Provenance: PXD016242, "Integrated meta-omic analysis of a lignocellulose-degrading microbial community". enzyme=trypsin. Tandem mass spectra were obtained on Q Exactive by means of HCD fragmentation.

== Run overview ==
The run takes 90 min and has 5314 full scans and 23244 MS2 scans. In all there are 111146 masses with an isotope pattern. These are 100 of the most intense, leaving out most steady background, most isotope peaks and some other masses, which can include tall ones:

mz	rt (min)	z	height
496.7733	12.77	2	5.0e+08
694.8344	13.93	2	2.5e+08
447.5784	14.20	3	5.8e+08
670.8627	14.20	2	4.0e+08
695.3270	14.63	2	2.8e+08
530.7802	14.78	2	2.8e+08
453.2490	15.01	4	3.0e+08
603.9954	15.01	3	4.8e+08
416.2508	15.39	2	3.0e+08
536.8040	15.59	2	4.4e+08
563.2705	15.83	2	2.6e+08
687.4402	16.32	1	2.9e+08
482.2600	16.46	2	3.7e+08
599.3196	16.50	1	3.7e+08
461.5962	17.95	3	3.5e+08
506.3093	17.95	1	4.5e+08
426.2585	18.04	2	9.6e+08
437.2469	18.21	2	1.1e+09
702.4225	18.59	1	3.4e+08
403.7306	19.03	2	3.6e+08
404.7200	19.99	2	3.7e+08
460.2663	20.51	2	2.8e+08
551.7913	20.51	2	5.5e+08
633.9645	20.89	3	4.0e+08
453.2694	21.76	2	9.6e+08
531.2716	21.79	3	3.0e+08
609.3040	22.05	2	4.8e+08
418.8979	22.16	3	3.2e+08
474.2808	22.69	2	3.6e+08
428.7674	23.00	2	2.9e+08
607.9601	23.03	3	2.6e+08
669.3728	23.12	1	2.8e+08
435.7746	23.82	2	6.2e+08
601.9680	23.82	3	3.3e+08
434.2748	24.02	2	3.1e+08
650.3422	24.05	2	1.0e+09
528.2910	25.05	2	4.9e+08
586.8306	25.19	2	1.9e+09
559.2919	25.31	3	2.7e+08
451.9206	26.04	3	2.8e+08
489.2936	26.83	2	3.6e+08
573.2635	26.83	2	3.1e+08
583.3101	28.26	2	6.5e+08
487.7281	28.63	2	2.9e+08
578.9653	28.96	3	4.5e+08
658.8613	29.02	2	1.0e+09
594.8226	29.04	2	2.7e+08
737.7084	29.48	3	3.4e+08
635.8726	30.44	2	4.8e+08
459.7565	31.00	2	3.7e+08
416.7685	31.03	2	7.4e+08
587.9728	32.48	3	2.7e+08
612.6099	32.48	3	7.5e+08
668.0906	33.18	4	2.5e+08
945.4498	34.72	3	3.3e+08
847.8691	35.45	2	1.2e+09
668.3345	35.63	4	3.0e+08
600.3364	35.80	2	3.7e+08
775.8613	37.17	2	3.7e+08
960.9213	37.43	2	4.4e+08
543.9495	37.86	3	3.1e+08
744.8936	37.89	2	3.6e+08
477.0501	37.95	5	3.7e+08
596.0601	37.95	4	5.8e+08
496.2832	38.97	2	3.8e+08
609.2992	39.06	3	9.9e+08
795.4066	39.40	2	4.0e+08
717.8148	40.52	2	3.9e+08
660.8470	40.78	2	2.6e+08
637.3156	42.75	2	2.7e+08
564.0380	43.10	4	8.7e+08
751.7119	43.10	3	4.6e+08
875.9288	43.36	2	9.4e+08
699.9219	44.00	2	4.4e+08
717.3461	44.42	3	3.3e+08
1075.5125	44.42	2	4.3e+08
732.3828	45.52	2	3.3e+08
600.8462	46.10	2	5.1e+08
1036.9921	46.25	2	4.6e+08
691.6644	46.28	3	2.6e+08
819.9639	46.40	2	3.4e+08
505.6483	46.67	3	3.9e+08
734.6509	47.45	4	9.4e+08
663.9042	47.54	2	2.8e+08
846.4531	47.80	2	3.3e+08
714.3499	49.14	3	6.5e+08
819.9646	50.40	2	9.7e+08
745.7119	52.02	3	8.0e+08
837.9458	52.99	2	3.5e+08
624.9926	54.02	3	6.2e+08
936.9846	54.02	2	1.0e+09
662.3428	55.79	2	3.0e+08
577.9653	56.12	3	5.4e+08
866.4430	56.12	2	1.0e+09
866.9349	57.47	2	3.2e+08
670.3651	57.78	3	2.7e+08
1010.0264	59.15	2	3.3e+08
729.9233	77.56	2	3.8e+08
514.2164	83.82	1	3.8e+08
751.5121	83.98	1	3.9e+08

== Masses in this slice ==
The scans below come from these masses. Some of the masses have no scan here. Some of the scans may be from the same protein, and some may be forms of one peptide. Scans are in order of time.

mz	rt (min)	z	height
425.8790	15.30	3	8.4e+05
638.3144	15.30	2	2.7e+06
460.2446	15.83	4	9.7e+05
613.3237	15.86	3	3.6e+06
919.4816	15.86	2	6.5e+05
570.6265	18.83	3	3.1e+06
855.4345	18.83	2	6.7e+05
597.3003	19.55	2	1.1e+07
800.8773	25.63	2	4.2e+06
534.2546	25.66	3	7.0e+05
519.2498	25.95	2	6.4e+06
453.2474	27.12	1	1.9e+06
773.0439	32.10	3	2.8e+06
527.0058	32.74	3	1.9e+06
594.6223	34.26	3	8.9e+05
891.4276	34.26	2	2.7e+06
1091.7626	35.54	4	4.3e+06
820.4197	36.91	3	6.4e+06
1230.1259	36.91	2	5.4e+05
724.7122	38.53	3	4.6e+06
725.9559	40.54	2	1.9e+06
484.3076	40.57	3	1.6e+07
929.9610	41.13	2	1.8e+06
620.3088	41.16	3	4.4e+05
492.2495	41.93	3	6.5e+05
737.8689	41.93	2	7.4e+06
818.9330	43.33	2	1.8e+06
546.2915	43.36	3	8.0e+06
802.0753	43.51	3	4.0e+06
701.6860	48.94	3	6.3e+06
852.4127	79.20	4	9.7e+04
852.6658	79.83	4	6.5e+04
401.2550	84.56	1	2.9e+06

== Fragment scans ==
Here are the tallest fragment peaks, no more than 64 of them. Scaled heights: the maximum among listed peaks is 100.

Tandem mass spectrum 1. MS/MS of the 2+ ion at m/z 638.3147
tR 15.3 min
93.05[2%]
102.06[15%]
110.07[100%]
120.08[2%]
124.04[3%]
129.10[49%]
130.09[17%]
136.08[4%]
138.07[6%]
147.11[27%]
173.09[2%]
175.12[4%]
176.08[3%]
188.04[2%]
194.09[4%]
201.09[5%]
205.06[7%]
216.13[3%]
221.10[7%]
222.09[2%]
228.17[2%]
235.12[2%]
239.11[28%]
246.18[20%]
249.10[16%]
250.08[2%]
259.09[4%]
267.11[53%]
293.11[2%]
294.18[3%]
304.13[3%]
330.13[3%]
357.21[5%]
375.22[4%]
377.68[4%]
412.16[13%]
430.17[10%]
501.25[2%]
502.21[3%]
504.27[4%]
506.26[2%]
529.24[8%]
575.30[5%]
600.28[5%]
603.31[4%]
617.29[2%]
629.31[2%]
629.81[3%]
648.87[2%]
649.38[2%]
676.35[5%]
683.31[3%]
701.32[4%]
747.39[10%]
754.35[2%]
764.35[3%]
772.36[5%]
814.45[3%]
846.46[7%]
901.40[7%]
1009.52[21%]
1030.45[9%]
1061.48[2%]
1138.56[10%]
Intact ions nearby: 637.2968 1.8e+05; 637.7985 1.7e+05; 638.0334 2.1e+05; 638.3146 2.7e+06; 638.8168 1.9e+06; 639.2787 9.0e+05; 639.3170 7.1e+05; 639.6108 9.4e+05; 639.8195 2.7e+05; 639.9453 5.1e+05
Annotated peaks:
| m/z | ion |
|---|---|
| 110.07 | immonium H |
| 267.11 | b2 |
| 129.10 | y1-H2O |
| 239.11 | a2 |
| 147.11 | y1 |
| 1009.52 | y9 |
| 246.18 | y2 |
| 130.09 | y1-NH3 |
| 249.10 | b2-H2O |
| 102.06 | immonium E |
| 412.16 | b3-H2O |
| 1138.56 | y10 |
| 430.17 | b3 |
| 747.39 | y7 |
| 1030.45 | b9 |
| 529.24 | b4 |
| 901.40 | b8 |
| 846.46 | y8 |
| 357.21 | y3-H2O |
| 600.28 | b5 |
| 772.36 | b7 |
| 676.35 | y6 |
| 575.30 | y5 |
| 201.09 | internal-AE |
| 136.08 | immonium Y |
| 504.27 | y4 |
| 259.09 | internal-EE |
| 377.68 | b7-H2O++ |
| 375.22 | y3 |
| 701.32 | b6 |
| 330.13 | internal-AEE |
| 683.31 | b6-H2O |
| 629.81 | parent-H2O++ 13C |
| 754.35 | b7-H2O |
| 293.11 | internal-EY |
| 228.17 | y2-H2O |
| 173.09 | internal-AT |
| 629.31 | parent-H2O++ |
| 501.25 | a4 |
Putative peptide: HEYVATAEEVK
How sure: 0.99

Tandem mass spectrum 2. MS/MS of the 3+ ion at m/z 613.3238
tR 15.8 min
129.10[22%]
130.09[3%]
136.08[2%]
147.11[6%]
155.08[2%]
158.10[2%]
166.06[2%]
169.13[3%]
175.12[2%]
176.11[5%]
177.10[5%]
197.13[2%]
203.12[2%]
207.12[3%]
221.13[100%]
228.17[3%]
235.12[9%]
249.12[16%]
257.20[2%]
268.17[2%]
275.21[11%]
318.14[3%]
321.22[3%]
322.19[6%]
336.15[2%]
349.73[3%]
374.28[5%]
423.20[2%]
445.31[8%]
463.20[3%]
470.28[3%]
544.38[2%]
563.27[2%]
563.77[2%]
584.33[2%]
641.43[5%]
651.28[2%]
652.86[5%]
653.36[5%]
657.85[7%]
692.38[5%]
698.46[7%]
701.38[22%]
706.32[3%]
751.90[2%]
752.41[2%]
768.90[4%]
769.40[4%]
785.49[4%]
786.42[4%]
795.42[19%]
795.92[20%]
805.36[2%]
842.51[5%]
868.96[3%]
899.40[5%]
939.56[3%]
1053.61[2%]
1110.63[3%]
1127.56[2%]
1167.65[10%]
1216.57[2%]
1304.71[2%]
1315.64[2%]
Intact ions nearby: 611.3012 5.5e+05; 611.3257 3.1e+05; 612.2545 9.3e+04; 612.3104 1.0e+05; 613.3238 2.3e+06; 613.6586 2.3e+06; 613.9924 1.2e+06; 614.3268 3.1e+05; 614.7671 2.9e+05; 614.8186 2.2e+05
Annotated peaks:
| m/z | ion |
|---|---|
| 221.13 | a2 |
| 129.10 | y1-H2O |
| 701.38 | y16++ |
| 795.92 | y18++ 13C |
| 795.42 | y18++ |
| 249.12 | b2 |
| 275.21 | y2 |
| 1167.65 | y14 |
| 235.12 | internal-PH |
| 445.31 | y4 |
| 698.46 | y7 |
| 147.11 | y1 |
| 842.51 | y9 |
| 653.36 | y15++ 13C |
| 641.43 | y6 |
| 652.86 | y15++ |
| 899.40 | b10 |
| 374.28 | y3 |
| 692.38 | y16-H2O++ |
| 785.49 | y8 |
| 786.42 | y18-H2O++ |
| 169.13 | internal-PV-CO |
| 207.12 | internal-PH-CO |
| 1110.63 | y13 |
| 130.09 | y1-NH3 |
| 470.28 | y10++ |
| 228.17 | internal-VK |
| 868.96 | y19++ |
| 321.22 | y6++ |
| 349.73 | y7++ |
| 318.14 | b3-H2O |
| 939.56 | y10 |
| 463.20 | internal-PHGGGG |
| 268.17 | internal-PVA |
| 423.20 | internal-STPH |
| 752.41 | y17++ 13C |
| 1304.71 | y15 |
| 336.15 | b3 |
| 584.33 | y14++ |
| 257.20 | y2-H2O |
| 155.08 | internal-GP |
| 544.38 | y5 |
| 751.90 | y17++ |
| 197.13 | internal-PV |
| 1053.61 | y12 |
Putative peptide: TFSTPHGGGGPGSGPVAVKK
How sure: 0.99

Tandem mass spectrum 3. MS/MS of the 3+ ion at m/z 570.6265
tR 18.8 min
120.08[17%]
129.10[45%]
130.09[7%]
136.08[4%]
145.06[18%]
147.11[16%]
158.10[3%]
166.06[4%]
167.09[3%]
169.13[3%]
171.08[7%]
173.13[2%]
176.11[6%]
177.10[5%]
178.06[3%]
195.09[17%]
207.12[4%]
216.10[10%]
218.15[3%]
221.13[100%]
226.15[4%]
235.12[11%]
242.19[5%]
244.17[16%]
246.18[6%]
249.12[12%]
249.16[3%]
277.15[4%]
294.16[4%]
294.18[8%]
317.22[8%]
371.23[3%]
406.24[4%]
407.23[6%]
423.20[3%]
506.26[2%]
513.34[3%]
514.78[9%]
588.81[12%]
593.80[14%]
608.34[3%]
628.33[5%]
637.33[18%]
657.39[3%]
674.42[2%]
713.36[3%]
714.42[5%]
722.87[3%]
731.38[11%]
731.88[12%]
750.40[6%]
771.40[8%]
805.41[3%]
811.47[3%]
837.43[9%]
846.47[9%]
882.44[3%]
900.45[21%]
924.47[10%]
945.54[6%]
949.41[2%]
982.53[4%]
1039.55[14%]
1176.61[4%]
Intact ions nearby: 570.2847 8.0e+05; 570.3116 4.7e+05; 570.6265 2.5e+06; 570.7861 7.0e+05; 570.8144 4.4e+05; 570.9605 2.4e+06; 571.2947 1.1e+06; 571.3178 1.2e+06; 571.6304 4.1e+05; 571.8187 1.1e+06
Compared with scan 2, this peptide measures about 128.09 Da lighter. Recurring here: scan 2's b2 and y1. Shifted by that mass: that scan's y3 to 246.18 (y2 here), y4 to 317.22 (y3 here), y6 to 513.34 (y5 here), y8 to 657.39 (y7 here), y9 to 714.42 (y8 here).
Annotated peaks:
| m/z | ion |
|---|---|
| 221.13 | a2 |
| 129.10 | y1-H2O |
| 145.06 | internal-GS |
| 637.33 | y15++ |
| 120.08 | immonium F |
| 147.11 | y1 |
| 1039.55 | y13 |
| 249.12 | b2 |
| 731.88 | y17++ 13C |
| 588.81 | y14++ |
| 235.12 | internal-PH |
| 731.38 | y17++ |
| 317.22 | y3 |
| 130.09 | y1-NH3 |
| 246.18 | y2 |
| 628.33 | y15-H2O++ |
| 714.42 | y8 |
| 982.53 | y12 |
| 1176.61 | y14 |
| 207.12 | internal-PH-CO |
| 406.24 | y9++ |
| 811.47 | y9 |
| 423.20 | internal-STPH |
| 657.39 | y7 |
| 513.34 | y5 |
Putative peptide: TFSTPHGGGGPGSGPVAVK
How sure: 0.99
Likely also present: GHVGDVSTVIR/2 at m/z 570.31, with b2 195.09, b3 294.16, y6 674.42, y8 846.47, y9 945.54

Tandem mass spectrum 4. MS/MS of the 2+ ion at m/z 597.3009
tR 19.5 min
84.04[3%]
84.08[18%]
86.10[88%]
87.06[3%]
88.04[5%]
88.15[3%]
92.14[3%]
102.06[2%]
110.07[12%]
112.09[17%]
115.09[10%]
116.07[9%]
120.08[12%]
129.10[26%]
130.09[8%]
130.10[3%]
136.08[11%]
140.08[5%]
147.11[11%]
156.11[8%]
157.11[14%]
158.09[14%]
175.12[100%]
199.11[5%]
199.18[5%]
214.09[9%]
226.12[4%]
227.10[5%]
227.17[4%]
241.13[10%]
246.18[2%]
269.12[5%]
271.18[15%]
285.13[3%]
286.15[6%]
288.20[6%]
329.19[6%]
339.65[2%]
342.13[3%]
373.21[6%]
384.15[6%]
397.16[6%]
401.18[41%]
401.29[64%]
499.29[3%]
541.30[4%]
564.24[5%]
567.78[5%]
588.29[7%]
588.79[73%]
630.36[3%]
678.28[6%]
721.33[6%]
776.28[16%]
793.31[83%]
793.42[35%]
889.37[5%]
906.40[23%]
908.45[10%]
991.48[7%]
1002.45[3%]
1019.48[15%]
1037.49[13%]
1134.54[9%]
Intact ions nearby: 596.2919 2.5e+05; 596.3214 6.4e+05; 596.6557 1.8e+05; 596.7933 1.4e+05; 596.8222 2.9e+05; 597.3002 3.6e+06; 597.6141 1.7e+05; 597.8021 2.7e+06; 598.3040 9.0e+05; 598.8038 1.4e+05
Annotated peaks:
| m/z | ion |
|---|---|
| 175.12 | y1 |
| 86.10 | immonium L/I |
| 793.31 | b6 |
| 588.79 | parent-NH3++ |
| 401.29 | y3 |
| 401.18 | b3 |
| 793.42 | y6 |
| 906.40 | b7 |
| 112.09 | immonium R-NH3 |
| 776.28 | b6-NH3 |
| 1019.48 | b8 |
| 271.18 | y2-NH3 |
| 158.09 | y1-NH3 |
| 157.11 | y1-H2O |
| 1037.49 | y8 |
| 136.08 | immonium Y |
| 908.45 | y7 |
| 991.48 | a8 |
| 588.29 | parent-H2O++ |
| 678.28 | b5 |
| 384.15 | b3-NH3 |
| 288.20 | y2 |
| 286.15 | b2 |
| 397.16 | b6++ |
| 269.12 | b2-NH3 |
| 889.37 | b7-NH3 |
| 88.04 | immonium D |
| 564.24 | b4 |
| 199.18 | internal-II-CO |
| 227.17 | internal-II |
| 1002.45 | b8-NH3 |
| 84.04 | immonium E-H2O |
| 87.06 | immonium N |
| 499.29 | y4-NH3 |
| 630.36 | y5 |
| 102.06 | immonium E |
| 339.65 | b5++ |
Putative peptide: REDYNDIIR
How sure: 0.99

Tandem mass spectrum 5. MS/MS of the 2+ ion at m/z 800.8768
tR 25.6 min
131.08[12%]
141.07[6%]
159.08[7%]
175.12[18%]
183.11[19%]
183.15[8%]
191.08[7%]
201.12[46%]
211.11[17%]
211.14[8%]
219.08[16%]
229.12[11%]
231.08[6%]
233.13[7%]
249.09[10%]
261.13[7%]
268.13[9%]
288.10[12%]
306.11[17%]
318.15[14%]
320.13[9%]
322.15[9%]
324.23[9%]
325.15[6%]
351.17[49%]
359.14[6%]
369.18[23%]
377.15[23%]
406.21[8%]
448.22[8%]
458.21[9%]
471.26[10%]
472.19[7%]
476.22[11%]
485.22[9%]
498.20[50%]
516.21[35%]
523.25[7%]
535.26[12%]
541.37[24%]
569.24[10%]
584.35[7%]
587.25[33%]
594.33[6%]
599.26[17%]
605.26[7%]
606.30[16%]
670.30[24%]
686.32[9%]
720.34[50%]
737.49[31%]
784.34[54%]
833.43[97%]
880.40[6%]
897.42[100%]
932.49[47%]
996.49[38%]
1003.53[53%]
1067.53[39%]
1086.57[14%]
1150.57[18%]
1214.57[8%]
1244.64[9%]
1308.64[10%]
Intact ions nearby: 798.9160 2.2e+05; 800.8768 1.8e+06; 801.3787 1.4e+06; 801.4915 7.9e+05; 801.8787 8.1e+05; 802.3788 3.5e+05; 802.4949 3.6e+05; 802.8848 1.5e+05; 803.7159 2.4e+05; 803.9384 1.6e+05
Annotated peaks:
| m/z | ion |
|---|---|
| 897.42 | y7 |
| 833.43 | y7-CH4SO |
| 784.34 | y6 |
| 1003.53 | y9-CH4SO |
| 720.34 | y6-CH4SO |
| 932.49 | y8-CH4SO |
| 201.12 | a2 |
| 1067.53 | y9 |
| 996.49 | y8 |
| 516.21 | b5-H2O |
| 587.25 | b6-H2O |
| 670.30 | y5 |
| 377.15 | internal-GTM(ox)A |
| 369.18 | b4-H2O |
| 175.12 | y1 |
| 1150.57 | y10-CH4SO |
| 306.11 | internal-GTM(ox) |
| 599.26 | y4 |
| 211.11 | b2-H2O |
| 606.30 | y5-CH4SO |
| 318.15 | internal-M(ox)AV |
| 535.26 | y4-CH4SO |
| 288.10 | internal-GTM(ox)-H2O |
| 229.12 | b2 |
| 1308.64 | y12-CH4SO |
| 322.15 | y2 |
| 320.13 | internal-TM(ox)A |
| 485.22 | y3 |
| 268.13 | b3-H2O |
| 686.32 | b7-H2O |
| 1214.57 | y10 |
| 605.26 | b6 |
| 880.40 | y7-NH3 |
Putative peptide: EVGTM(ox)AVLNANYM(ox)R
How sure: 0.99

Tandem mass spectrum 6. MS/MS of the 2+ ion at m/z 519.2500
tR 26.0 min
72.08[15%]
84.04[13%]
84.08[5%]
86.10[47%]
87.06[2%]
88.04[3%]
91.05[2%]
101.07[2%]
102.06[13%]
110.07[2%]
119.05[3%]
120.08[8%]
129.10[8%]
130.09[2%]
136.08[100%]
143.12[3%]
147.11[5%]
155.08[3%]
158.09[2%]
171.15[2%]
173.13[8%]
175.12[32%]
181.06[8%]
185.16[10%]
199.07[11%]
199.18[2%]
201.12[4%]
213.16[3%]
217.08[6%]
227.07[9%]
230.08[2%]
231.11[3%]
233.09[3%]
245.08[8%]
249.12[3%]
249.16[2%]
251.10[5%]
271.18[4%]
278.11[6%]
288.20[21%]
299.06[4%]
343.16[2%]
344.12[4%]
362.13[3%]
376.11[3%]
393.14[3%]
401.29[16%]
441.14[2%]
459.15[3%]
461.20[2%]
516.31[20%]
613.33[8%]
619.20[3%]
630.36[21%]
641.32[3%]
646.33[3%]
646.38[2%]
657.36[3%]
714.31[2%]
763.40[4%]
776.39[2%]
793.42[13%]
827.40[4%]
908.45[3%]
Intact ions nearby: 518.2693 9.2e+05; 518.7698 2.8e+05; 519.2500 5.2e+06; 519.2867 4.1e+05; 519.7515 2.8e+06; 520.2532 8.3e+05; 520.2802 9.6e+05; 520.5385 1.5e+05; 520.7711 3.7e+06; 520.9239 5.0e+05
Compared with scan 4, this peptide measures about 156.10 Da lighter. Shared peaks include scan 4's y1, y2, y3, y5, y6 and y7. Shifted by that mass: scan 4's b3 to 245.08 (b2 here).
Annotated peaks:
| m/z | ion |
|---|---|
| 136.08 | immonium Y |
| 86.10 | immonium L/I |
| 175.12 | y1 |
| 630.36 | y5 |
| 288.20 | y2 |
| 516.31 | y4 |
| 401.29 | y3 |
| 793.42 | y6 |
| 102.06 | a1 |
| 84.04 | immonium E-H2O |
| 227.07 | b2-H2O |
| 613.33 | y5-NH3 |
| 245.08 | b2 |
| 278.11 | internal-YN |
| 217.08 | a2 |
| 271.18 | y2-NH3 |
| 908.45 | y7 |
| 619.20 | b5-H2O |
| 88.04 | immonium D |
| 393.14 | internal-DYN |
| 230.08 | internal-ND |
| 87.06 | immonium N |
| 776.39 | y6-NH3 |
| 343.16 | internal-NDI |
| 158.09 | y1-NH3 |
Putative peptide: EDYNDIIR
How sure: 0.99

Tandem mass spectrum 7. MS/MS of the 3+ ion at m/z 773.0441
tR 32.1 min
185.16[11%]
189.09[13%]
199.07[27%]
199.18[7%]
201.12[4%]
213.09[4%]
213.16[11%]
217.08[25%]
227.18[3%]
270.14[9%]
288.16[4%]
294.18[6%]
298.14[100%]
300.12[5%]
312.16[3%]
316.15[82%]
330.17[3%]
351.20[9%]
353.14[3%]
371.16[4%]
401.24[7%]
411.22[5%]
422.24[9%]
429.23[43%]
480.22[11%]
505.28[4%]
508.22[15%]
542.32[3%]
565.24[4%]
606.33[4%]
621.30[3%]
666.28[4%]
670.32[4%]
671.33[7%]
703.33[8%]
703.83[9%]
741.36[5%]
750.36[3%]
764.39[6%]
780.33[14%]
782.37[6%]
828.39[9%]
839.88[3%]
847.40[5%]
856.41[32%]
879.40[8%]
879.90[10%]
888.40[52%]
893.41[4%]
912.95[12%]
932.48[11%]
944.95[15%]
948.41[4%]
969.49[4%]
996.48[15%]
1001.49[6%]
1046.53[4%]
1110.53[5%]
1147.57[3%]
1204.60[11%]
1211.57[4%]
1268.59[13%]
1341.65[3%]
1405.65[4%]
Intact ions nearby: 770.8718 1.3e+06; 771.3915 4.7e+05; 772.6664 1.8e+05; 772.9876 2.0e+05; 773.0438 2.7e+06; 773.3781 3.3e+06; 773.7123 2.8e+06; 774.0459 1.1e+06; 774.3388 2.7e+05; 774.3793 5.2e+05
Annotated peaks:
| m/z | ion |
|---|---|
| 298.14 | b3-H2O |
| 316.15 | b3 |
| 888.40 | y18++ |
| 429.23 | b4 |
| 856.41 | y18-CH4SO++ |
| 199.07 | b2-H2O |
| 217.08 | b2 |
| 996.48 | y10 |
| 944.95 | y19++ |
| 508.22 | internal-PDSAH |
| 189.09 | a2 |
| 1268.59 | y13 |
| 912.95 | y19-CH4SO++ |
| 1204.60 | y13-CH4SO |
| 932.48 | y10-CH4SO |
| 213.16 | internal-VI |
| 185.16 | internal-VI-CO |
| 879.90 | y18-NH3++ |
| 351.20 | y3 |
| 422.24 | y4 |
| 828.39 | y8 |
| 703.83 | y14++ 13C |
| 703.33 | y14++ |
| 879.40 | y18-H2O++ |
| 671.33 | y14-CH4SO++ |
| 199.18 | internal-II-CO |
| 401.24 | a4 |
| 1001.49 | y20++ |
| 294.18 | y2 |
| 782.37 | y16++ |
| 764.39 | y8-CH4SO |
| 411.22 | b4-H2O |
| 1110.53 | y11 |
| 300.12 | internal-PDS |
| 741.36 | y7 |
| 565.24 | internal-PDSAHG |
| 371.16 | internal-PDSA |
| 670.32 | y6 |
| 288.16 | a3 |
| 505.28 | y5-CH4SO |
| 1405.65 | y14 |
| 1211.57 | y12 |
| 1046.53 | y11-CH4SO |
| 606.33 | y6-CH4SO |
| 213.09 | internal-PD |
| 969.49 | y20-CH4SO++ |
| 201.12 | internal-TV |
| 1341.65 | y14-CH4SO |
| 1147.57 | y12-CH4SO |
| 750.36 | y16-CH4SO++ |
| 542.32 | b5 |
| 227.18 | internal-II |
| 839.88 | y17++ |
Putative peptide: DTVIIPDSAHGTNPASATM(ox)AGFK
How sure: 0.99

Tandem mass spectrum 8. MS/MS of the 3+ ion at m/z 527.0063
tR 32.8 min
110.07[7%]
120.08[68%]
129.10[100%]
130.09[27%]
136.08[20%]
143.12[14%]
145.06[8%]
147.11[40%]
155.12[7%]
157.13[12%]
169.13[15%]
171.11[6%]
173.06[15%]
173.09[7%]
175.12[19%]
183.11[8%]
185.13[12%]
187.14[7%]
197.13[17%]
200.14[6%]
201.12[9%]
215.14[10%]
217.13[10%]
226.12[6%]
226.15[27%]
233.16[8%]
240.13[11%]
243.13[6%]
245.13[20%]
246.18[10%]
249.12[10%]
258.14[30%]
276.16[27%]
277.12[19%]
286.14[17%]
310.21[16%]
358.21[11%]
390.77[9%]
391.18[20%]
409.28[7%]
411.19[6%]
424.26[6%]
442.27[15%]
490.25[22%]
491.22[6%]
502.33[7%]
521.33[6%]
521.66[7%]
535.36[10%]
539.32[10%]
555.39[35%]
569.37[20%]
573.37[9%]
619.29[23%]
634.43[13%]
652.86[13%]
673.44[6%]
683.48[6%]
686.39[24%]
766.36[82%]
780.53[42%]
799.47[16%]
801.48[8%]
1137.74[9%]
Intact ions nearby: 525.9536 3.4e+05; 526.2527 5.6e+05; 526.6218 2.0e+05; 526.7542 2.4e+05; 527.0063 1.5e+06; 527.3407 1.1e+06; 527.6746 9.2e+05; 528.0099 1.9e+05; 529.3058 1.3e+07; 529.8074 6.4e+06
Annotated peaks:
| m/z | ion |
|---|---|
| 129.10 | y1-H2O |
| 120.08 | immonium F |
| 780.53 | y7 |
| 147.11 | y1 |
| 555.39 | y5 |
| 130.09 | y1-NH3 |
| 686.39 | b6 |
| 569.37 | y10++ |
| 799.47 | b7 |
| 310.21 | internal-PVL |
| 442.27 | b4 |
| 634.43 | internal-PKPVLV |
| 358.21 | internal-PFL |
| 246.18 | y2 |
| 539.32 | b5 |
| 535.36 | internal-PKPVL |
| 1137.74 | y10 |
| 390.77 | y7++ |
| 183.11 | b2-NH3 |
| 521.66 | parent-NH3+++ 13C |
| 409.28 | internal-PVLV |
| 521.33 | parent-NH3+++ |
| 200.14 | b2 |
| 683.48 | y6 |
| 424.26 | b4-H2O |
Putative peptide: KALEPFLPKPVLVK
How sure: 0.99

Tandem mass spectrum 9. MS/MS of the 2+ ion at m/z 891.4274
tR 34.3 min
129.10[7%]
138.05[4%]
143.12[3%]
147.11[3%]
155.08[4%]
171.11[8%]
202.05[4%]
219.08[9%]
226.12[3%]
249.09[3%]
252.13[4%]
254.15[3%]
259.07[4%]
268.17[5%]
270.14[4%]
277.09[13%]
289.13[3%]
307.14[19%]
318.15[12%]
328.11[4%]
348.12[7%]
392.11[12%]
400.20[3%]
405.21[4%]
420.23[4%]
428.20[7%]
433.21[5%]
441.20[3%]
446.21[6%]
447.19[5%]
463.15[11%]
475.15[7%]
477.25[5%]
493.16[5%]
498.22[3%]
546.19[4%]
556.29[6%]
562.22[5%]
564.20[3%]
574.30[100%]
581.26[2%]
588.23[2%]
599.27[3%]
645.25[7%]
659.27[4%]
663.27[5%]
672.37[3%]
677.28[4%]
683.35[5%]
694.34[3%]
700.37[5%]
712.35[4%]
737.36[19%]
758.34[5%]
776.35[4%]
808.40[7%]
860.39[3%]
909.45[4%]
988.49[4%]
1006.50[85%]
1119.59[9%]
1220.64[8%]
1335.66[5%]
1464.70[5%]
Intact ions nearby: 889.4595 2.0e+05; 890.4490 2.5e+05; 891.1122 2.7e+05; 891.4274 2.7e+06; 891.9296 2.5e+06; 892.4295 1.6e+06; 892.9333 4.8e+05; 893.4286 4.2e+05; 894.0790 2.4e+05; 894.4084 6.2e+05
Annotated peaks:
| m/z | ion |
|---|---|
| 574.30 | y5 |
| 1006.50 | y9 |
| 737.36 | y6 |
| 307.14 | y2 |
| 277.09 | internal-M(ox)E |
| 392.11 | internal-M(ox)ED |
| 318.15 | b3 |
| 463.15 | internal-AM(ox)ED |
| 219.08 | internal-AM(ox) |
| 1119.59 | y10 |
| 171.11 | b2 |
| 1220.64 | y11 |
| 428.20 | internal-PGLC(cam) |
| 348.12 | internal-AM(ox)E |
| 129.10 | y1-H2O |
| 808.40 | y7 |
| 645.25 | b6-H2O |
| 663.27 | b6 |
| 758.34 | b7-H2O |
| 562.22 | b5 |
| 493.16 | internal-M(ox)EDT |
| 1464.70 | y13 |
| 477.25 | y4 |
| 447.19 | b4 |
| 433.21 | internal-PTAY |
| 1335.66 | y12 |
| 268.17 | internal-PGL |
| 776.35 | b7 |
| 270.14 | internal-PTA |
| 712.35 | b7-CH4SO |
| 909.45 | y8 |
| 988.49 | y9-H2O |
| 420.23 | y3 |
| 155.08 | internal-PG |
| 252.13 | internal-PTA-H2O |
| 259.07 | internal-M(ox)E-H2O |
| 254.15 | b3-CH4SO |
| 498.22 | b5-CH4SO |
| 147.11 | y1 |
| 249.09 | internal-M(ox)E-CO |
| 289.13 | y2-H2O |
| 599.27 | b6-CH4SO |
| 143.12 | a2 |
Putative peptide: VAM(ox)EDTLPTAYPGLC(cam)K
How sure: 0.99

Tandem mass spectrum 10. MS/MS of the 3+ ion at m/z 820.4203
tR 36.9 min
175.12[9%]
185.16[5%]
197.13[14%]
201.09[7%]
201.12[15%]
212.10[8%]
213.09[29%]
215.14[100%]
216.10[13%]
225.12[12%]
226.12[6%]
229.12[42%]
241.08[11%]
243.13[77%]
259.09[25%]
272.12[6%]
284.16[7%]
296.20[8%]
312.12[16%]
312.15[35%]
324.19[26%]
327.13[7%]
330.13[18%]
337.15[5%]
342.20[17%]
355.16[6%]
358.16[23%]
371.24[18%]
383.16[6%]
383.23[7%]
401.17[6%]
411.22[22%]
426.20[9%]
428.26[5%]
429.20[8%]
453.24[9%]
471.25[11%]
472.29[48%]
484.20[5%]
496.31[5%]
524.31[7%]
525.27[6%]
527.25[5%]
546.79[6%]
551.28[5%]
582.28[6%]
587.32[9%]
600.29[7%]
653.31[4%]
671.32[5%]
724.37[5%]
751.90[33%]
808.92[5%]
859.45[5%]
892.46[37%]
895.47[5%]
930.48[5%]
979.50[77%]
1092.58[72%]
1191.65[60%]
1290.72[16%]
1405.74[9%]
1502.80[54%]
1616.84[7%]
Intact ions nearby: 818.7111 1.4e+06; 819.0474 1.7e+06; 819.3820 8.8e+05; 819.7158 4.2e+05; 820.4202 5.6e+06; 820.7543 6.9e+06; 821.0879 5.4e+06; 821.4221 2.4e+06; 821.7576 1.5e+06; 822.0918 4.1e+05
Annotated peaks:
| m/z | ion |
|---|---|
| 215.14 | a2 |
| 243.13 | b2 |
| 979.50 | y9 |
| 1092.58 | y10 |
| 1191.65 | y11 |
| 1502.80 | y14 |
| 472.29 | y4 |
| 229.12 | internal-VE |
| 892.46 | y8 |
| 312.15 | internal-PDV |
| 751.90 | y14++ |
| 213.09 | internal-PD |
| 324.19 | b3-H2O |
| 259.09 | internal-EE |
| 358.16 | internal-VEE |
| 411.22 | internal-PDVV |
| 330.13 | internal-EEA |
| 371.24 | y3 |
| 342.20 | b3 |
| 1290.72 | y12 |
| 312.12 | internal-EEA-H2O |
| 201.12 | internal-LS |
| 197.13 | internal-PV |
| 216.10 | internal-TN |
| 225.12 | b2-H2O |
| 471.25 | b4 |
| 241.08 | internal-EE-H2O |
| 426.20 | internal-NPDV |
| 175.12 | y1 |
| 1405.74 | y13 |
| 453.24 | b4-H2O |
| 587.32 | y5 |
| 429.20 | internal-VEEA |
| 212.10 | internal-NP |
| 524.31 | internal-PDVVL |
| 1616.84 | y15 |
| 600.29 | b5 |
| 201.09 | internal-EA |
| 327.13 | internal-NPD |
| 401.17 | internal-EEAA |
| 546.79 | y10++ |
| 272.12 | internal-EAA |
| 582.28 | b5-H2O |
| 671.32 | b6 |
| 808.92 | y15++ |
| 859.45 | y16++ |
| 724.37 | y6 |
| 930.48 | y18++ |
| 653.31 | b6-H2O |
Putative peptide: EIVEEAATNPDVVLSAPHDTPVR
How sure: 0.99

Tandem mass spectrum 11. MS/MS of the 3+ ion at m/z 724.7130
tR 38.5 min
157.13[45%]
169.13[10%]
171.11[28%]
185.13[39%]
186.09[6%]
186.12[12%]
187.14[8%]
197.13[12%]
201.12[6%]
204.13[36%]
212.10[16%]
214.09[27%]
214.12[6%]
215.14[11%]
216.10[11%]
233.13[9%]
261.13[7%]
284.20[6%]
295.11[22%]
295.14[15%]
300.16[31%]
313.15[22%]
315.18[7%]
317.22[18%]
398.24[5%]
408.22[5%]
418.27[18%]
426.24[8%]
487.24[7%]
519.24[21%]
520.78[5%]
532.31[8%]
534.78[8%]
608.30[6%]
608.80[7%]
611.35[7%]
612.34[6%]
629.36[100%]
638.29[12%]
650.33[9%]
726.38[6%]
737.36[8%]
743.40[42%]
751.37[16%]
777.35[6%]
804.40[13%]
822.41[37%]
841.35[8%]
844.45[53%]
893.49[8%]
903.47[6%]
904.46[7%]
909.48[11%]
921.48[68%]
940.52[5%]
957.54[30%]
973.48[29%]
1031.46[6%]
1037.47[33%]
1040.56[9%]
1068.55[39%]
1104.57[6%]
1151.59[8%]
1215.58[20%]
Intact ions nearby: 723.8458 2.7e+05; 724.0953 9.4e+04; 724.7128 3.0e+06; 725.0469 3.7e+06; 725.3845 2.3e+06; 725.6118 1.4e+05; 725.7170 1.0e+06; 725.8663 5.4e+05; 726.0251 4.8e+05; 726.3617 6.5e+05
Annotated peaks:
| m/z | ion |
|---|---|
| 629.36 | y6 |
| 921.48 | b9 |
| 844.45 | y8 |
| 157.13 | a2 |
| 743.40 | y7 |
| 185.13 | b2 |
| 1068.55 | b10 |
| 822.41 | b8 |
| 204.13 | y2 |
| 957.54 | y9 |
| 171.11 | internal-AV |
| 313.15 | internal-TNP |
| 295.11 | internal-FM(ox) |
| 1215.58 | b11 |
| 317.22 | y3 |
| 418.27 | y4 |
| 212.10 | internal-NP |
| 751.37 | b7 |
| 295.14 | internal-TNP-H2O |
| 804.40 | b8-H2O |
| 186.12 | y2-H2O |
| 197.13 | internal-LT-H2O |
| 216.10 | internal-TN |
| 215.14 | internal-LT |
| 233.13 | internal-M(ox)L-CO |
| 650.33 | b6 |
| 187.14 | internal-LT-CO |
| 426.24 | internal-LTNP |
| 532.31 | y5 |
| 893.49 | a9 |
| 1151.59 | b11-CH4SO |
| 534.78 | b10++ |
| 904.46 | b9-NH3 |
| 608.80 | b11++ 13C |
| 611.35 | y6-H2O |
| 261.13 | internal-M(ox)L |
| 315.18 | y6++ |
| 1104.57 | y10 |
| 608.30 | b11++ |
| 726.38 | y7-NH3 |
| 612.34 | y6-NH3 |
| 214.12 | internal-VN |
| 903.47 | b9-H2O |
| 284.20 | b3 |
| 201.12 | y4-NH3++ |
| 398.24 | b4 |
| 940.52 | y9-NH3 |
Putative peptide: ALVNDHTAVFM(ox)LTNPNTLGK
How sure: 0.99

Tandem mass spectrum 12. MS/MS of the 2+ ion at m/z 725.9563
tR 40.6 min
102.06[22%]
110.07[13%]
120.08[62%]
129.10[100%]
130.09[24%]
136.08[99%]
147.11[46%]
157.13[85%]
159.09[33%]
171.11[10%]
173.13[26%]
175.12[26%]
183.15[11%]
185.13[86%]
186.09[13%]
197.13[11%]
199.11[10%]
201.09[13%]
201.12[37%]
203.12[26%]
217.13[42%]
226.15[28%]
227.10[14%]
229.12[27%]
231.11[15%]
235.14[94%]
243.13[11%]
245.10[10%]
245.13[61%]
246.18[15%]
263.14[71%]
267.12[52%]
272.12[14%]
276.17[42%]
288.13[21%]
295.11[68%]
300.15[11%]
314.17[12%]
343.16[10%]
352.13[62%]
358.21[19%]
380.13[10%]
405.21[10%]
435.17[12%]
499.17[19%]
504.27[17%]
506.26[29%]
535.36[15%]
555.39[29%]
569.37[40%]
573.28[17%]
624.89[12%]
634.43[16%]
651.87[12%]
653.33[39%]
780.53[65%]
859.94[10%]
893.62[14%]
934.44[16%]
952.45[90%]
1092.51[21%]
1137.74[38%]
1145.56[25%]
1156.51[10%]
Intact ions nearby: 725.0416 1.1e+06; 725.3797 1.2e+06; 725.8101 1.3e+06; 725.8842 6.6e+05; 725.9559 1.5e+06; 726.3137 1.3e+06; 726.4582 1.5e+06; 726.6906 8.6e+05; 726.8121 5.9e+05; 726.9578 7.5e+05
Compared with scan 8, the neutral mass is about 128.10 Da lighter. Shared peaks include scan 8's y1, y2, y5, y7, y10 and y10++. Moved by the same mass: that scan's b4 to 314.17 (b3 here).
Annotated peaks:
| m/z | ion |
|---|---|
| 129.10 | y1-H2O |
| 185.13 | b2 |
| 157.13 | a2 |
| 780.53 | y7 |
| 120.08 | immonium F |
| 147.11 | y1 |
| 569.37 | y10++ |
| 1137.74 | y10 |
| 555.39 | y5 |
| 130.09 | y1-NH3 |
| 102.06 | immonium E |
| 358.21 | internal-PFL |
| 634.43 | internal-PKPVLV |
| 535.36 | internal-PKPVL |
| 246.18 | y2 |
| 893.62 | y8 |
| 314.17 | b3 |
| 624.89 | y11-H2O++ |
Putative peptide: ALEPFLPKPVLVK
How sure: 0.99

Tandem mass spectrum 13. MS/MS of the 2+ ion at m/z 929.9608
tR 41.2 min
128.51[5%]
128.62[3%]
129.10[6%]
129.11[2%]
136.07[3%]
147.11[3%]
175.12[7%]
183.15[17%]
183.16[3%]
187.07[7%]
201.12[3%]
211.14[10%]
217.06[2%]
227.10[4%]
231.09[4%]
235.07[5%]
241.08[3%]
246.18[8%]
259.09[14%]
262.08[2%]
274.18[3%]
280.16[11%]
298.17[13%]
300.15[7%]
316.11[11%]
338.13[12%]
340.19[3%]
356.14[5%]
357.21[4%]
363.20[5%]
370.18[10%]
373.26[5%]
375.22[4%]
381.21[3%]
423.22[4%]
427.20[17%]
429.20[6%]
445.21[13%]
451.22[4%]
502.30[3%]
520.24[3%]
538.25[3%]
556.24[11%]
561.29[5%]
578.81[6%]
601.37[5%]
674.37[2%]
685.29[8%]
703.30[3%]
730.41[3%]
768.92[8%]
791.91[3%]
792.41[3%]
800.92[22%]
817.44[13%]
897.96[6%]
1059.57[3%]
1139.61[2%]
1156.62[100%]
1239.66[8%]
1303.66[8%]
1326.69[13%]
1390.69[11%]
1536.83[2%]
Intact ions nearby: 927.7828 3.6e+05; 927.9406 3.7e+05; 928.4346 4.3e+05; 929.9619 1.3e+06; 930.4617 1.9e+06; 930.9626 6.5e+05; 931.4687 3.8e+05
Annotated peaks:
| m/z | ion |
|---|---|
| 1156.62 | y10 |
| 800.92 | y14++ |
| 259.09 | b2 |
| 817.44 | y7 |
| 1326.69 | y12-CH4SO |
| 445.21 | internal-PLSM(ox) |
| 338.13 | b3-H2O |
| 1390.69 | y12 |
| 685.29 | b6-H2O |
| 768.92 | y14-CH4SO++ |
| 1239.66 | y11-CH4SO |
| 1303.66 | y11 |
| 175.12 | y1 |
| 578.81 | y10++ |
| 897.96 | parent-CH4SO++ |
| 601.37 | y5 |
| 373.26 | y3 |
| 356.14 | b3 |
| 451.22 | b4-H2O |
| 231.09 | a2 |
| 730.41 | y6 |
| 502.30 | y4 |
| 703.30 | b6 |
| 538.25 | b5-H2O |
| 241.08 | b2-H2O |
| 792.41 | y14-H2O++ 13C |
| 340.19 | internal-EPL |
| 791.91 | y14-H2O++ |
| 1059.57 | y9 |
| 274.18 | y2 |
| 1536.83 | y14-CH4SO |
Putative peptide: EEPLSM(ox)PELSEVEVVR
How sure: 0.99

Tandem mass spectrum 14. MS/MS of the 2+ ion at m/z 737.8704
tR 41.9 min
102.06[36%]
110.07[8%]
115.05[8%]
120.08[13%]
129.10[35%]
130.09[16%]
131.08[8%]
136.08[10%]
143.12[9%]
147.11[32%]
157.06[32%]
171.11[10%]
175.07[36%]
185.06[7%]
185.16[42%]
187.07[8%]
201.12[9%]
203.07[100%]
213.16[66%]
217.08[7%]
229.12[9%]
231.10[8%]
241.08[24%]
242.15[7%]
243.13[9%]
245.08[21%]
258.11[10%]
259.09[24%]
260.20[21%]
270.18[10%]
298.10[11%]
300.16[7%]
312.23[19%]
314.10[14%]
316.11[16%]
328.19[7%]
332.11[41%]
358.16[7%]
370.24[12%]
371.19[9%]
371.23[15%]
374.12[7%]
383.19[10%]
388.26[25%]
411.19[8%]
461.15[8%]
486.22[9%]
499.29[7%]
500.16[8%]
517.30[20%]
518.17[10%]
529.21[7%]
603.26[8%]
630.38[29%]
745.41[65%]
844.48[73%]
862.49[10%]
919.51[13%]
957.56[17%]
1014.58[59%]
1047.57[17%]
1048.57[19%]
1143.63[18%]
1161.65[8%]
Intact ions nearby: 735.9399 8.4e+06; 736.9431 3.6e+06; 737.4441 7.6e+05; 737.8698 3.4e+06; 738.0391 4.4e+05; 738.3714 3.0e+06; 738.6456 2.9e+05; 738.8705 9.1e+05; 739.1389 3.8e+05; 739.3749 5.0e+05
Annotated peaks:
| m/z | ion |
|---|---|
| 203.07 | b2 |
| 844.48 | y7 |
| 213.16 | internal-LV |
| 745.41 | y6 |
| 1014.58 | y9 |
| 185.16 | internal-LV-CO |
| 332.11 | b3 |
| 102.06 | immonium E |
| 175.07 | a2 |
| 129.10 | y1-H2O |
| 147.11 | y1 |
| 630.38 | y5 |
| 388.26 | y3 |
| 259.09 | internal-EE |
| 241.08 | internal-EE-H2O |
| 260.20 | y2 |
| 245.08 | internal-DE |
| 517.30 | y4 |
| 1143.63 | y10 |
| 957.56 | y8 |
| 130.09 | y1-NH3 |
| 316.11 | internal-EEG |
| 371.23 | y3-NH3 |
| 314.10 | b3-H2O |
| 370.24 | y3-H2O |
| 298.10 | internal-EEG-H2O |
| 171.11 | internal-GL |
| 518.17 | b5 |
| 270.18 | internal-GLV |
| 258.11 | internal-EQ |
| 229.12 | internal-DL |
| 201.12 | internal-DL-CO |
| 371.19 | internal-LEQ |
| 143.12 | internal-GL-CO |
| 243.13 | internal-LE |
| 486.22 | internal-DLEQ |
| 187.07 | internal-EG |
| 500.16 | b5-H2O |
| 461.15 | b4 |
| 231.10 | internal-EE-CO |
| 328.19 | internal-LVD |
| 374.12 | internal-DEE |
| 300.16 | internal-EGL |
| 217.08 | internal-DE-CO |
| 185.06 | b2-H2O |
| 358.16 | internal-DLE |
| 499.29 | y4-H2O |
| 242.15 | internal-QL |
Putative peptide: SDEEGLVDLEQLK
How sure: 0.99

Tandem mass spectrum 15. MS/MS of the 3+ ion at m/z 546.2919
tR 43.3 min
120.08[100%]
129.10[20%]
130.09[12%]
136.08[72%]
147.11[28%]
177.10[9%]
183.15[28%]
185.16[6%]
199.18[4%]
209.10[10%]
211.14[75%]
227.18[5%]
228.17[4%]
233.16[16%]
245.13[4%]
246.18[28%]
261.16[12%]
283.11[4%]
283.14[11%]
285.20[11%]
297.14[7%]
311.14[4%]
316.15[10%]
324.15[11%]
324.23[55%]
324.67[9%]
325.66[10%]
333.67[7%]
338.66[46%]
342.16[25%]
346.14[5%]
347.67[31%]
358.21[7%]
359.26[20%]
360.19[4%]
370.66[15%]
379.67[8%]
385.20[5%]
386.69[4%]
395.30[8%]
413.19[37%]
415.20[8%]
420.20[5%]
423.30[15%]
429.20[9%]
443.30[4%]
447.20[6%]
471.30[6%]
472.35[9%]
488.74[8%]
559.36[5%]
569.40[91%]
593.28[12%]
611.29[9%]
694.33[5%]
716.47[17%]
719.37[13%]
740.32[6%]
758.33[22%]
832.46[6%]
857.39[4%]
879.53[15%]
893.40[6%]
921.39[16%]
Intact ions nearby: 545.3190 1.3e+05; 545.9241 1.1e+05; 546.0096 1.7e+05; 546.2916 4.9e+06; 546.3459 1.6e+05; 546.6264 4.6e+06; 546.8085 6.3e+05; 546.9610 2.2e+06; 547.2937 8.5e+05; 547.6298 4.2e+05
Annotated peaks:
| m/z | ion |
|---|---|
| 120.08 | immonium F |
| 569.40 | y5 |
| 211.14 | internal-PL |
| 136.08 | immonium Y |
| 324.23 | internal-PLI |
| 413.19 | b4 |
| 183.15 | internal-PL-CO |
| 147.11 | y1 |
| 246.18 | y2 |
| 342.16 | b3 |
| 758.33 | b7 |
| 359.26 | y3 |
| 129.10 | y1-H2O |
| 716.47 | y6 |
| 921.39 | b8 |
| 423.30 | internal-PLIV |
| 370.66 | b7-H2O++ |
| 879.53 | y7 |
| 130.09 | y1-NH3 |
| 593.28 | b6-H2O |
| 324.15 | b3-H2O |
| 285.20 | y5++ |
| 283.14 | internal-YF-CO |
| 209.10 | internal-HA |
| 611.29 | b6 |
| 177.10 | a2 |
| 472.35 | y4 |
| 379.67 | b7++ |
| 297.14 | b6-H2O++ |
| 358.21 | internal-FPL |
| 740.32 | b7-H2O |
| 893.40 | a8 |
| 471.30 | internal-FPLI |
| 694.33 | b7-CH4SO |
| 346.14 | internal-PTM(ox) |
| 227.18 | internal-LI |
| 385.20 | a4 |
| 857.39 | b8-CH4SO |
| 245.13 | internal-FP |
| 199.18 | internal-LI-CO |
| 228.17 | y2-H2O |
| 311.14 | internal-YF |
Putative peptide: GFHAPTM(ox)YFPLIVK
How sure: 0.99

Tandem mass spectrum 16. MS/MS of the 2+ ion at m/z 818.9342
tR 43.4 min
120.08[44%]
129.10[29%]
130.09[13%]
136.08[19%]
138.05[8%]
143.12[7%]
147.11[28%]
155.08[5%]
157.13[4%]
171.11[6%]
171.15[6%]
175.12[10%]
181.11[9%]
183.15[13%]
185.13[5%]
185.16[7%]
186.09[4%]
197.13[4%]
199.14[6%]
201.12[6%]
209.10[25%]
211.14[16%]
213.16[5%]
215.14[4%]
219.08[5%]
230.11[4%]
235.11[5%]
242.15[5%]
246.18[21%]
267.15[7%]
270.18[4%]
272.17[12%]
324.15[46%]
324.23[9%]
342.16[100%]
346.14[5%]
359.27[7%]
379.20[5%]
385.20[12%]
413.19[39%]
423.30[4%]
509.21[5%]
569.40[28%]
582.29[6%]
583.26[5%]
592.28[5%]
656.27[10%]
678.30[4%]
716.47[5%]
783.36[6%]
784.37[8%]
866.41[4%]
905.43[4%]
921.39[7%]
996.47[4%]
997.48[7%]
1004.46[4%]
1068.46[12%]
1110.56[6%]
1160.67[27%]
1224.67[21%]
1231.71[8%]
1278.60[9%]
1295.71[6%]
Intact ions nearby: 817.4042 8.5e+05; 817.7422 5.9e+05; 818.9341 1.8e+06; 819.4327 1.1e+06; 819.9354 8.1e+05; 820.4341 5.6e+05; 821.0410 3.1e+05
The same neutral mass as scan 15, at another charge and at about the same time. Recurring here: scan 15's b3, b4, b8, y1, y2, y3, y5 and y6.
Annotated peaks:
| m/z | ion |
|---|---|
| 342.16 | b3 |
| 324.15 | b3-H2O |
| 120.08 | immonium F |
| 413.19 | b4 |
| 129.10 | y1-H2O |
| 147.11 | y1 |
| 569.40 | y5 |
| 1160.67 | y10-CH4SO |
| 209.10 | internal-HA |
| 1224.67 | y10 |
| 246.18 | y2 |
| 136.08 | immonium Y |
| 211.14 | internal-PL |
| 183.15 | internal-PL-CO |
| 130.09 | y1-NH3 |
| 1068.46 | b9 |
| 385.20 | a4 |
| 656.27 | internal-PTM(ox)YF |
| 181.11 | internal-HA-CO |
| 324.23 | internal-PLI |
| 1278.60 | b11 |
| 1231.71 | y11-CH4SO |
| 921.39 | b8 |
| 359.27 | y3 |
| 185.16 | internal-IV-CO |
| 1295.71 | y11 |
| 509.21 | internal-PTM(ox)Y |
| 346.14 | internal-PTM(ox) |
| 583.26 | b10++ |
| 716.47 | y6 |
| 213.16 | internal-IV |
| 423.30 | internal-PLIV |
| 1004.46 | b9-CH4SO |
Putative peptide: GFHAPTM(ox)YFPLIVK
How sure: 0.99

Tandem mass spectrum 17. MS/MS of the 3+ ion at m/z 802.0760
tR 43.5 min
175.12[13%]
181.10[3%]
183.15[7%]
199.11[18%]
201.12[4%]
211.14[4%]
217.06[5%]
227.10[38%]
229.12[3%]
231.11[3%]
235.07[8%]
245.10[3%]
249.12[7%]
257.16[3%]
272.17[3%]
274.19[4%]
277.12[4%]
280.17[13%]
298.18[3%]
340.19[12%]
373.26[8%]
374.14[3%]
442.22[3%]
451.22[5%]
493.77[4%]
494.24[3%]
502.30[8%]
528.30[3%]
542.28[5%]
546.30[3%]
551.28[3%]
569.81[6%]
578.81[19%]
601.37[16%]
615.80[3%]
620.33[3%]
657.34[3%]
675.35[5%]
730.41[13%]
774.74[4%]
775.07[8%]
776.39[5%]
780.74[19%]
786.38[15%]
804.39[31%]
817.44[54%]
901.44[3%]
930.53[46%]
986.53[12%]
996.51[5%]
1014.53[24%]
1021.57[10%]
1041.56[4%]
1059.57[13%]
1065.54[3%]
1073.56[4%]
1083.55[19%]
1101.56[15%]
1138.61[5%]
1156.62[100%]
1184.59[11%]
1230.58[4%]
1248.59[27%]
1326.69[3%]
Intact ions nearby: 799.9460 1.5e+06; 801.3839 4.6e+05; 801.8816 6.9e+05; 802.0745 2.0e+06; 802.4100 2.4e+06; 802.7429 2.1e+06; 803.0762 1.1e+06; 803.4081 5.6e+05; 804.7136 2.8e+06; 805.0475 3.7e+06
Against scan 13, this peptide measures about 545.30 Da heavier. Shared peaks include scan 13's y3, y4, y5, y6, y7, y9, y10 and y10++. Shifted by that mass: scan 13's b2 to 804.39 (b6 here), b3 to 901.44 (b7 here), b6 to 1248.59 (b10 here).
Annotated peaks:
| m/z | ion |
|---|---|
| 1156.62 | y10 |
| 817.44 | y7 |
| 930.53 | y8 |
| 227.10 | internal-EP |
| 804.39 | b6 |
| 1248.59 | b10 |
| 1014.53 | b8 |
| 1083.55 | b9-H2O |
| 780.74 | parent-CH4SO+++ |
| 578.81 | y10++ |
| 199.11 | internal-EP-CO |
| 601.37 | y5 |
| 786.38 | b6-H2O |
| 1101.56 | b9 |
| 280.17 | internal-PLS-H2O |
| 730.41 | y6 |
| 175.12 | y1 |
| 1059.57 | y9 |
| 340.19 | internal-EPL |
| 986.53 | a8 |
| 1184.59 | b10-CH4SO |
| 502.30 | y4 |
| 373.26 | y3 |
| 235.07 | internal-SM(ox) |
| 183.15 | internal-PL-CO |
| 249.12 | a2 |
| 569.81 | y10-H2O++ |
| 217.06 | internal-SM(ox)-H2O |
| 776.39 | a6 |
| 451.22 | b7++ |
| 542.28 | b9-H2O++ |
| 1138.61 | y10-H2O |
| 996.51 | b8-H2O |
| 675.35 | b5 |
| 1230.58 | b10-H2O |
| 1041.56 | y9-H2O |
| 277.12 | b2 |
| 274.19 | y2 |
| 211.14 | internal-PL |
| 201.12 | internal-LS |
| 1073.56 | a9 |
| 551.28 | b9++ |
| 245.10 | internal-M(ox)P |
| 298.18 | internal-PLS |
| 615.80 | b10-H2O++ |
| 901.44 | b7 |
| 657.34 | b5-H2O |
| 1326.69 | y12-CH4SO |
| 374.14 | internal-M(ox)PE |
| 229.12 | internal-EV |
| 528.30 | b4-H2O |
| 442.22 | b7-H2O++ |
| 546.30 | b4 |
| 257.16 | y2-NH3 |
Putative peptide: EFLREEPLSM(ox)PELSEVEVVR
How sure: 0.99

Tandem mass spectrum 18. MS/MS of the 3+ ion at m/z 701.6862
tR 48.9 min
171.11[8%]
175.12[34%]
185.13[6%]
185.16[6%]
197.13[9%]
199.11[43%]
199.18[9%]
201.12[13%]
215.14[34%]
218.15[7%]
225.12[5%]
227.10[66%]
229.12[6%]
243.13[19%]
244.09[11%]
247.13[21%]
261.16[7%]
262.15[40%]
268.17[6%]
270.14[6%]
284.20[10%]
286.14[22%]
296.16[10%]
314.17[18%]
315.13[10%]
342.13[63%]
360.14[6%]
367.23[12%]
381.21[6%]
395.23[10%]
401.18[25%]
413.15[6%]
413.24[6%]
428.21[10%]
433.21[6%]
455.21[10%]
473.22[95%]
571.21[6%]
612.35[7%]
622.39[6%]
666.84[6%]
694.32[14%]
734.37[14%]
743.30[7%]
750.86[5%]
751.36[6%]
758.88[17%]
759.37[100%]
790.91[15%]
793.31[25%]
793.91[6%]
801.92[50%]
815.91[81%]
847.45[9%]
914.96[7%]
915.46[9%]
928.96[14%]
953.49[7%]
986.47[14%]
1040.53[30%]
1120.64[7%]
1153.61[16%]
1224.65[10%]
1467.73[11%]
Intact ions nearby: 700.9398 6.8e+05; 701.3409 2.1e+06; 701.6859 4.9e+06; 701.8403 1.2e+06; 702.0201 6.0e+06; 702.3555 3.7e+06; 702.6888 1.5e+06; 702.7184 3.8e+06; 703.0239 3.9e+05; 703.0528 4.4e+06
Annotated peaks:
| m/z | ion |
|---|---|
| 759.37 | b12++ |
| 473.22 | y4 |
| 815.91 | b13++ |
| 342.13 | internal-PED |
| 793.31 | b6 |
| 401.18 | b3 |
| 247.13 | y2 |
| 986.47 | b16++ |
| 694.32 | b11-NH3++ |
| 928.96 | b15++ |
| 455.21 | y4-H2O |
| 229.12 | y2-H2O |
| 751.36 | b12-NH3++ 13C |
| 750.86 | b12-NH3++ |
Putative peptide: REDYNDIIRNDIIPEDL
How sure: 0.90

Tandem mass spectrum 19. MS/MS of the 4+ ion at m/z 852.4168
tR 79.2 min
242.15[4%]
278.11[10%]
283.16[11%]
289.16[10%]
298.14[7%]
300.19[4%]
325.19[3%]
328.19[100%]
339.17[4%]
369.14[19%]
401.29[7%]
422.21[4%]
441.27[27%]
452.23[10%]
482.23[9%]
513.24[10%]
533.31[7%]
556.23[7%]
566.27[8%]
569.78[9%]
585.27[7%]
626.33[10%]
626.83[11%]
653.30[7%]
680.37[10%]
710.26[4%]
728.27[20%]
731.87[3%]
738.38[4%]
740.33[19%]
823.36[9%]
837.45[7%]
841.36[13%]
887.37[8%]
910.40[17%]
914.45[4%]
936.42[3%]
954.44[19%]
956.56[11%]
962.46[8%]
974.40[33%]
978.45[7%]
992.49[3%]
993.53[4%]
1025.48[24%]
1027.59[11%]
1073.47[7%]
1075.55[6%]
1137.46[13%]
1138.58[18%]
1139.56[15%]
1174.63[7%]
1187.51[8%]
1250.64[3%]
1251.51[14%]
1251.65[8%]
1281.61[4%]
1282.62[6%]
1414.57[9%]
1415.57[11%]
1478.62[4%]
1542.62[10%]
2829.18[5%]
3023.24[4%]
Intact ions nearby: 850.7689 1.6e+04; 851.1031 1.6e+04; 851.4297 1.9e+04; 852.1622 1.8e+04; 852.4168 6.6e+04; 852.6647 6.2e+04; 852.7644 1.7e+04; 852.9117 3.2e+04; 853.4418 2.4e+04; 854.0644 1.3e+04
Annotated peaks:
| m/z | ion |
|---|---|
| 328.19 | b3 |
| 974.40 | y8 |
| 441.27 | b4 |
| 740.33 | y6 |
| 910.40 | y8-CH4SO |
| 1251.51 | y10 |
| 1137.46 | y9 |
| 1415.57 | y11 13C |
| 1542.62 | y13 |
| 289.16 | y2 |
| 452.23 | y3 |
| 1414.57 | y11 |
| 1187.51 | y10-CH4SO |
| 887.37 | y7 |
| 566.27 | y4 |
| 653.30 | y5 |
| 556.23 | internal-PEAEE |
| 1073.47 | y9-CH4SO |
| 298.14 | internal-PEA |
| 1282.62 | b12 13C |
| 1281.61 | b12 |
| 1478.62 | y13-CH4SO |
| 300.19 | a3 |
Putative peptide: DVLLPEAEEGDILAILATGAYNYSM(ox)SSNYNR isolated at M+1
How sure: 0.90

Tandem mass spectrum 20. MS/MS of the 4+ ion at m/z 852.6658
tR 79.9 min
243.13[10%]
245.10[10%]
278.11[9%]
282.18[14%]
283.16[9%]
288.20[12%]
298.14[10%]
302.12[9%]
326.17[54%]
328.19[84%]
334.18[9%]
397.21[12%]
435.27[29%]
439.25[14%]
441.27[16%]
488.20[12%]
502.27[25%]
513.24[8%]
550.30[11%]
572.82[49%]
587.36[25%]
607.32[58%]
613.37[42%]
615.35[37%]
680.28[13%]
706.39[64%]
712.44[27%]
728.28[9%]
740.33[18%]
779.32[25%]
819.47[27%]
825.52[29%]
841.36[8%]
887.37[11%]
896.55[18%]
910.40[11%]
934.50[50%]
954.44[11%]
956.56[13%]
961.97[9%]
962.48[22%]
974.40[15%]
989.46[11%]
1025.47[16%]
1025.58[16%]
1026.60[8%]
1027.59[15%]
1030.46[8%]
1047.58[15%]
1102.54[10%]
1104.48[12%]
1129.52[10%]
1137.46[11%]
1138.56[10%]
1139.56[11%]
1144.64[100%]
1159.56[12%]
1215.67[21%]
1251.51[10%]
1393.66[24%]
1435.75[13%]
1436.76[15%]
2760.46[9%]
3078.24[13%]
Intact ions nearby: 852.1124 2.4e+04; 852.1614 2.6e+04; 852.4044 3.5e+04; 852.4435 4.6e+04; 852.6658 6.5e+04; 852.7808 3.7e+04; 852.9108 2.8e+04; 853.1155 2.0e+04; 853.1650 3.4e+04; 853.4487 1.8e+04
Annotated peaks:
| m/z | ion |
|---|---|
| 328.19 | b3 |
| 740.33 | y6 |
| 441.27 | b4 |
| 974.40 | y8 |
| 910.40 | y8-CH4SO |
| 1137.46 | y9 |
| 887.37 | y7 |
| 1251.51 | y10 |
Putative peptide: DVLLPEAEEGDILAILATGAYNYSM(ox)SSNYNR isolated at M+2
How sure: 0.60
Other contenders: none of these, 0.40

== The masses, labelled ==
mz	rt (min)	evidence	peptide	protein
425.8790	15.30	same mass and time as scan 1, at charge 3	HEYVATAEEVK	gcvPB
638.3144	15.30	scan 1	HEYVATAEEVK	gcvPB
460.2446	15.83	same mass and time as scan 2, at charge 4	TFSTPHGGGGPGSGPVAVKK	gcvPB
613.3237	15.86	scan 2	TFSTPHGGGGPGSGPVAVKK	gcvPB
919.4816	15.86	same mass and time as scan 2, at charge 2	TFSTPHGGGGPGSGPVAVKK	gcvPB
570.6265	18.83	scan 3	TFSTPHGGGGPGSGPVAVK	gcvPB
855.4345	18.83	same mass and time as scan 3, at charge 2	TFSTPHGGGGPGSGPVAVK	gcvPB
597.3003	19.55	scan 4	REDYNDIIR	lysA
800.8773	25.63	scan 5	EVGTM(ox)AVLNANYM(ox)R	gcvPB
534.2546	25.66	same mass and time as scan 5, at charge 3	EVGTM(ox)AVLNANYM(ox)R	gcvPB
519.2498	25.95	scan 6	EDYNDIIR	lysA
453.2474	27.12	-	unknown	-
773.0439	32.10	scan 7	DTVIIPDSAHGTNPASATM(ox)AGFK	gcvPB
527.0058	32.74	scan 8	KALEPFLPKPVLVK	gcvPB
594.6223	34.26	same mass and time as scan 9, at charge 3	VAM(ox)EDTLPTAYPGLC(cam)K	gcvPB
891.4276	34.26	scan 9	VAM(ox)EDTLPTAYPGLC(cam)K	gcvPB
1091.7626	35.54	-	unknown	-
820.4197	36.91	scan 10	EIVEEAATNPDVVLSAPHDTPVR	gcvPB
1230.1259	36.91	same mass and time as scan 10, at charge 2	EIVEEAATNPDVVLSAPHDTPVR	gcvPB
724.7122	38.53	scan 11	ALVNDHTAVFM(ox)LTNPNTLGK	gcvPB
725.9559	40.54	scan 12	ALEPFLPKPVLVK	gcvPB
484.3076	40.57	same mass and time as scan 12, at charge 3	ALEPFLPKPVLVK	gcvPB
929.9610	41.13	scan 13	EEPLSM(ox)PELSEVEVVR	gcvPB
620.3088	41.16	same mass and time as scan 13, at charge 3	EEPLSM(ox)PELSEVEVVR	gcvPB
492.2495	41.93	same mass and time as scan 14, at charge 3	SDEEGLVDLEQLK	gcvPB
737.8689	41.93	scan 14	SDEEGLVDLEQLK	gcvPB
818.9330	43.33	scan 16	GFHAPTM(ox)YFPLIVK	gcvPB
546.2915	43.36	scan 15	GFHAPTM(ox)YFPLIVK	gcvPB
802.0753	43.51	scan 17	EFLREEPLSM(ox)PELSEVEVVR	gcvPB
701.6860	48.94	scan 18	REDYNDIIRNDIIPEDL	lysA
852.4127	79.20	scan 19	DVLLPEAEEGDILAILATGAYNYSM(ox)SSNYNR isolated at M+1	lysA
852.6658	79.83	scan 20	DVLLPEAEEGDILAILATGAYNYSM(ox)SSNYNR isolated at M+2 (uncertain)	lysA, if the peptide is right
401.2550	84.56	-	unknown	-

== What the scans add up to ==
- Scans 1, 2, 3, 5, 7, 8, 9, 10, 11, 12, 13, 14, 15, 16 and 17: 14 peptides of Probable glycine dehydrogenase (decarboxylating) subunit 2 (gcvPB, B5Y9D3, Coprothermobacter proteolyticus). These scans cover residues 32-51, 155-177, 183-215, 265-297, 347-387, 405-418 and 443-465 of its 480 residues.
- Scans 4, 6, 18 and 19: 4 peptides of Diaminopimelate decarboxylase (lysA, A3DD89, Acetivibrio thermocellus). These scans cover residues 371-401 and 421-437 of its 437 residues. Scan 20 may belong here too.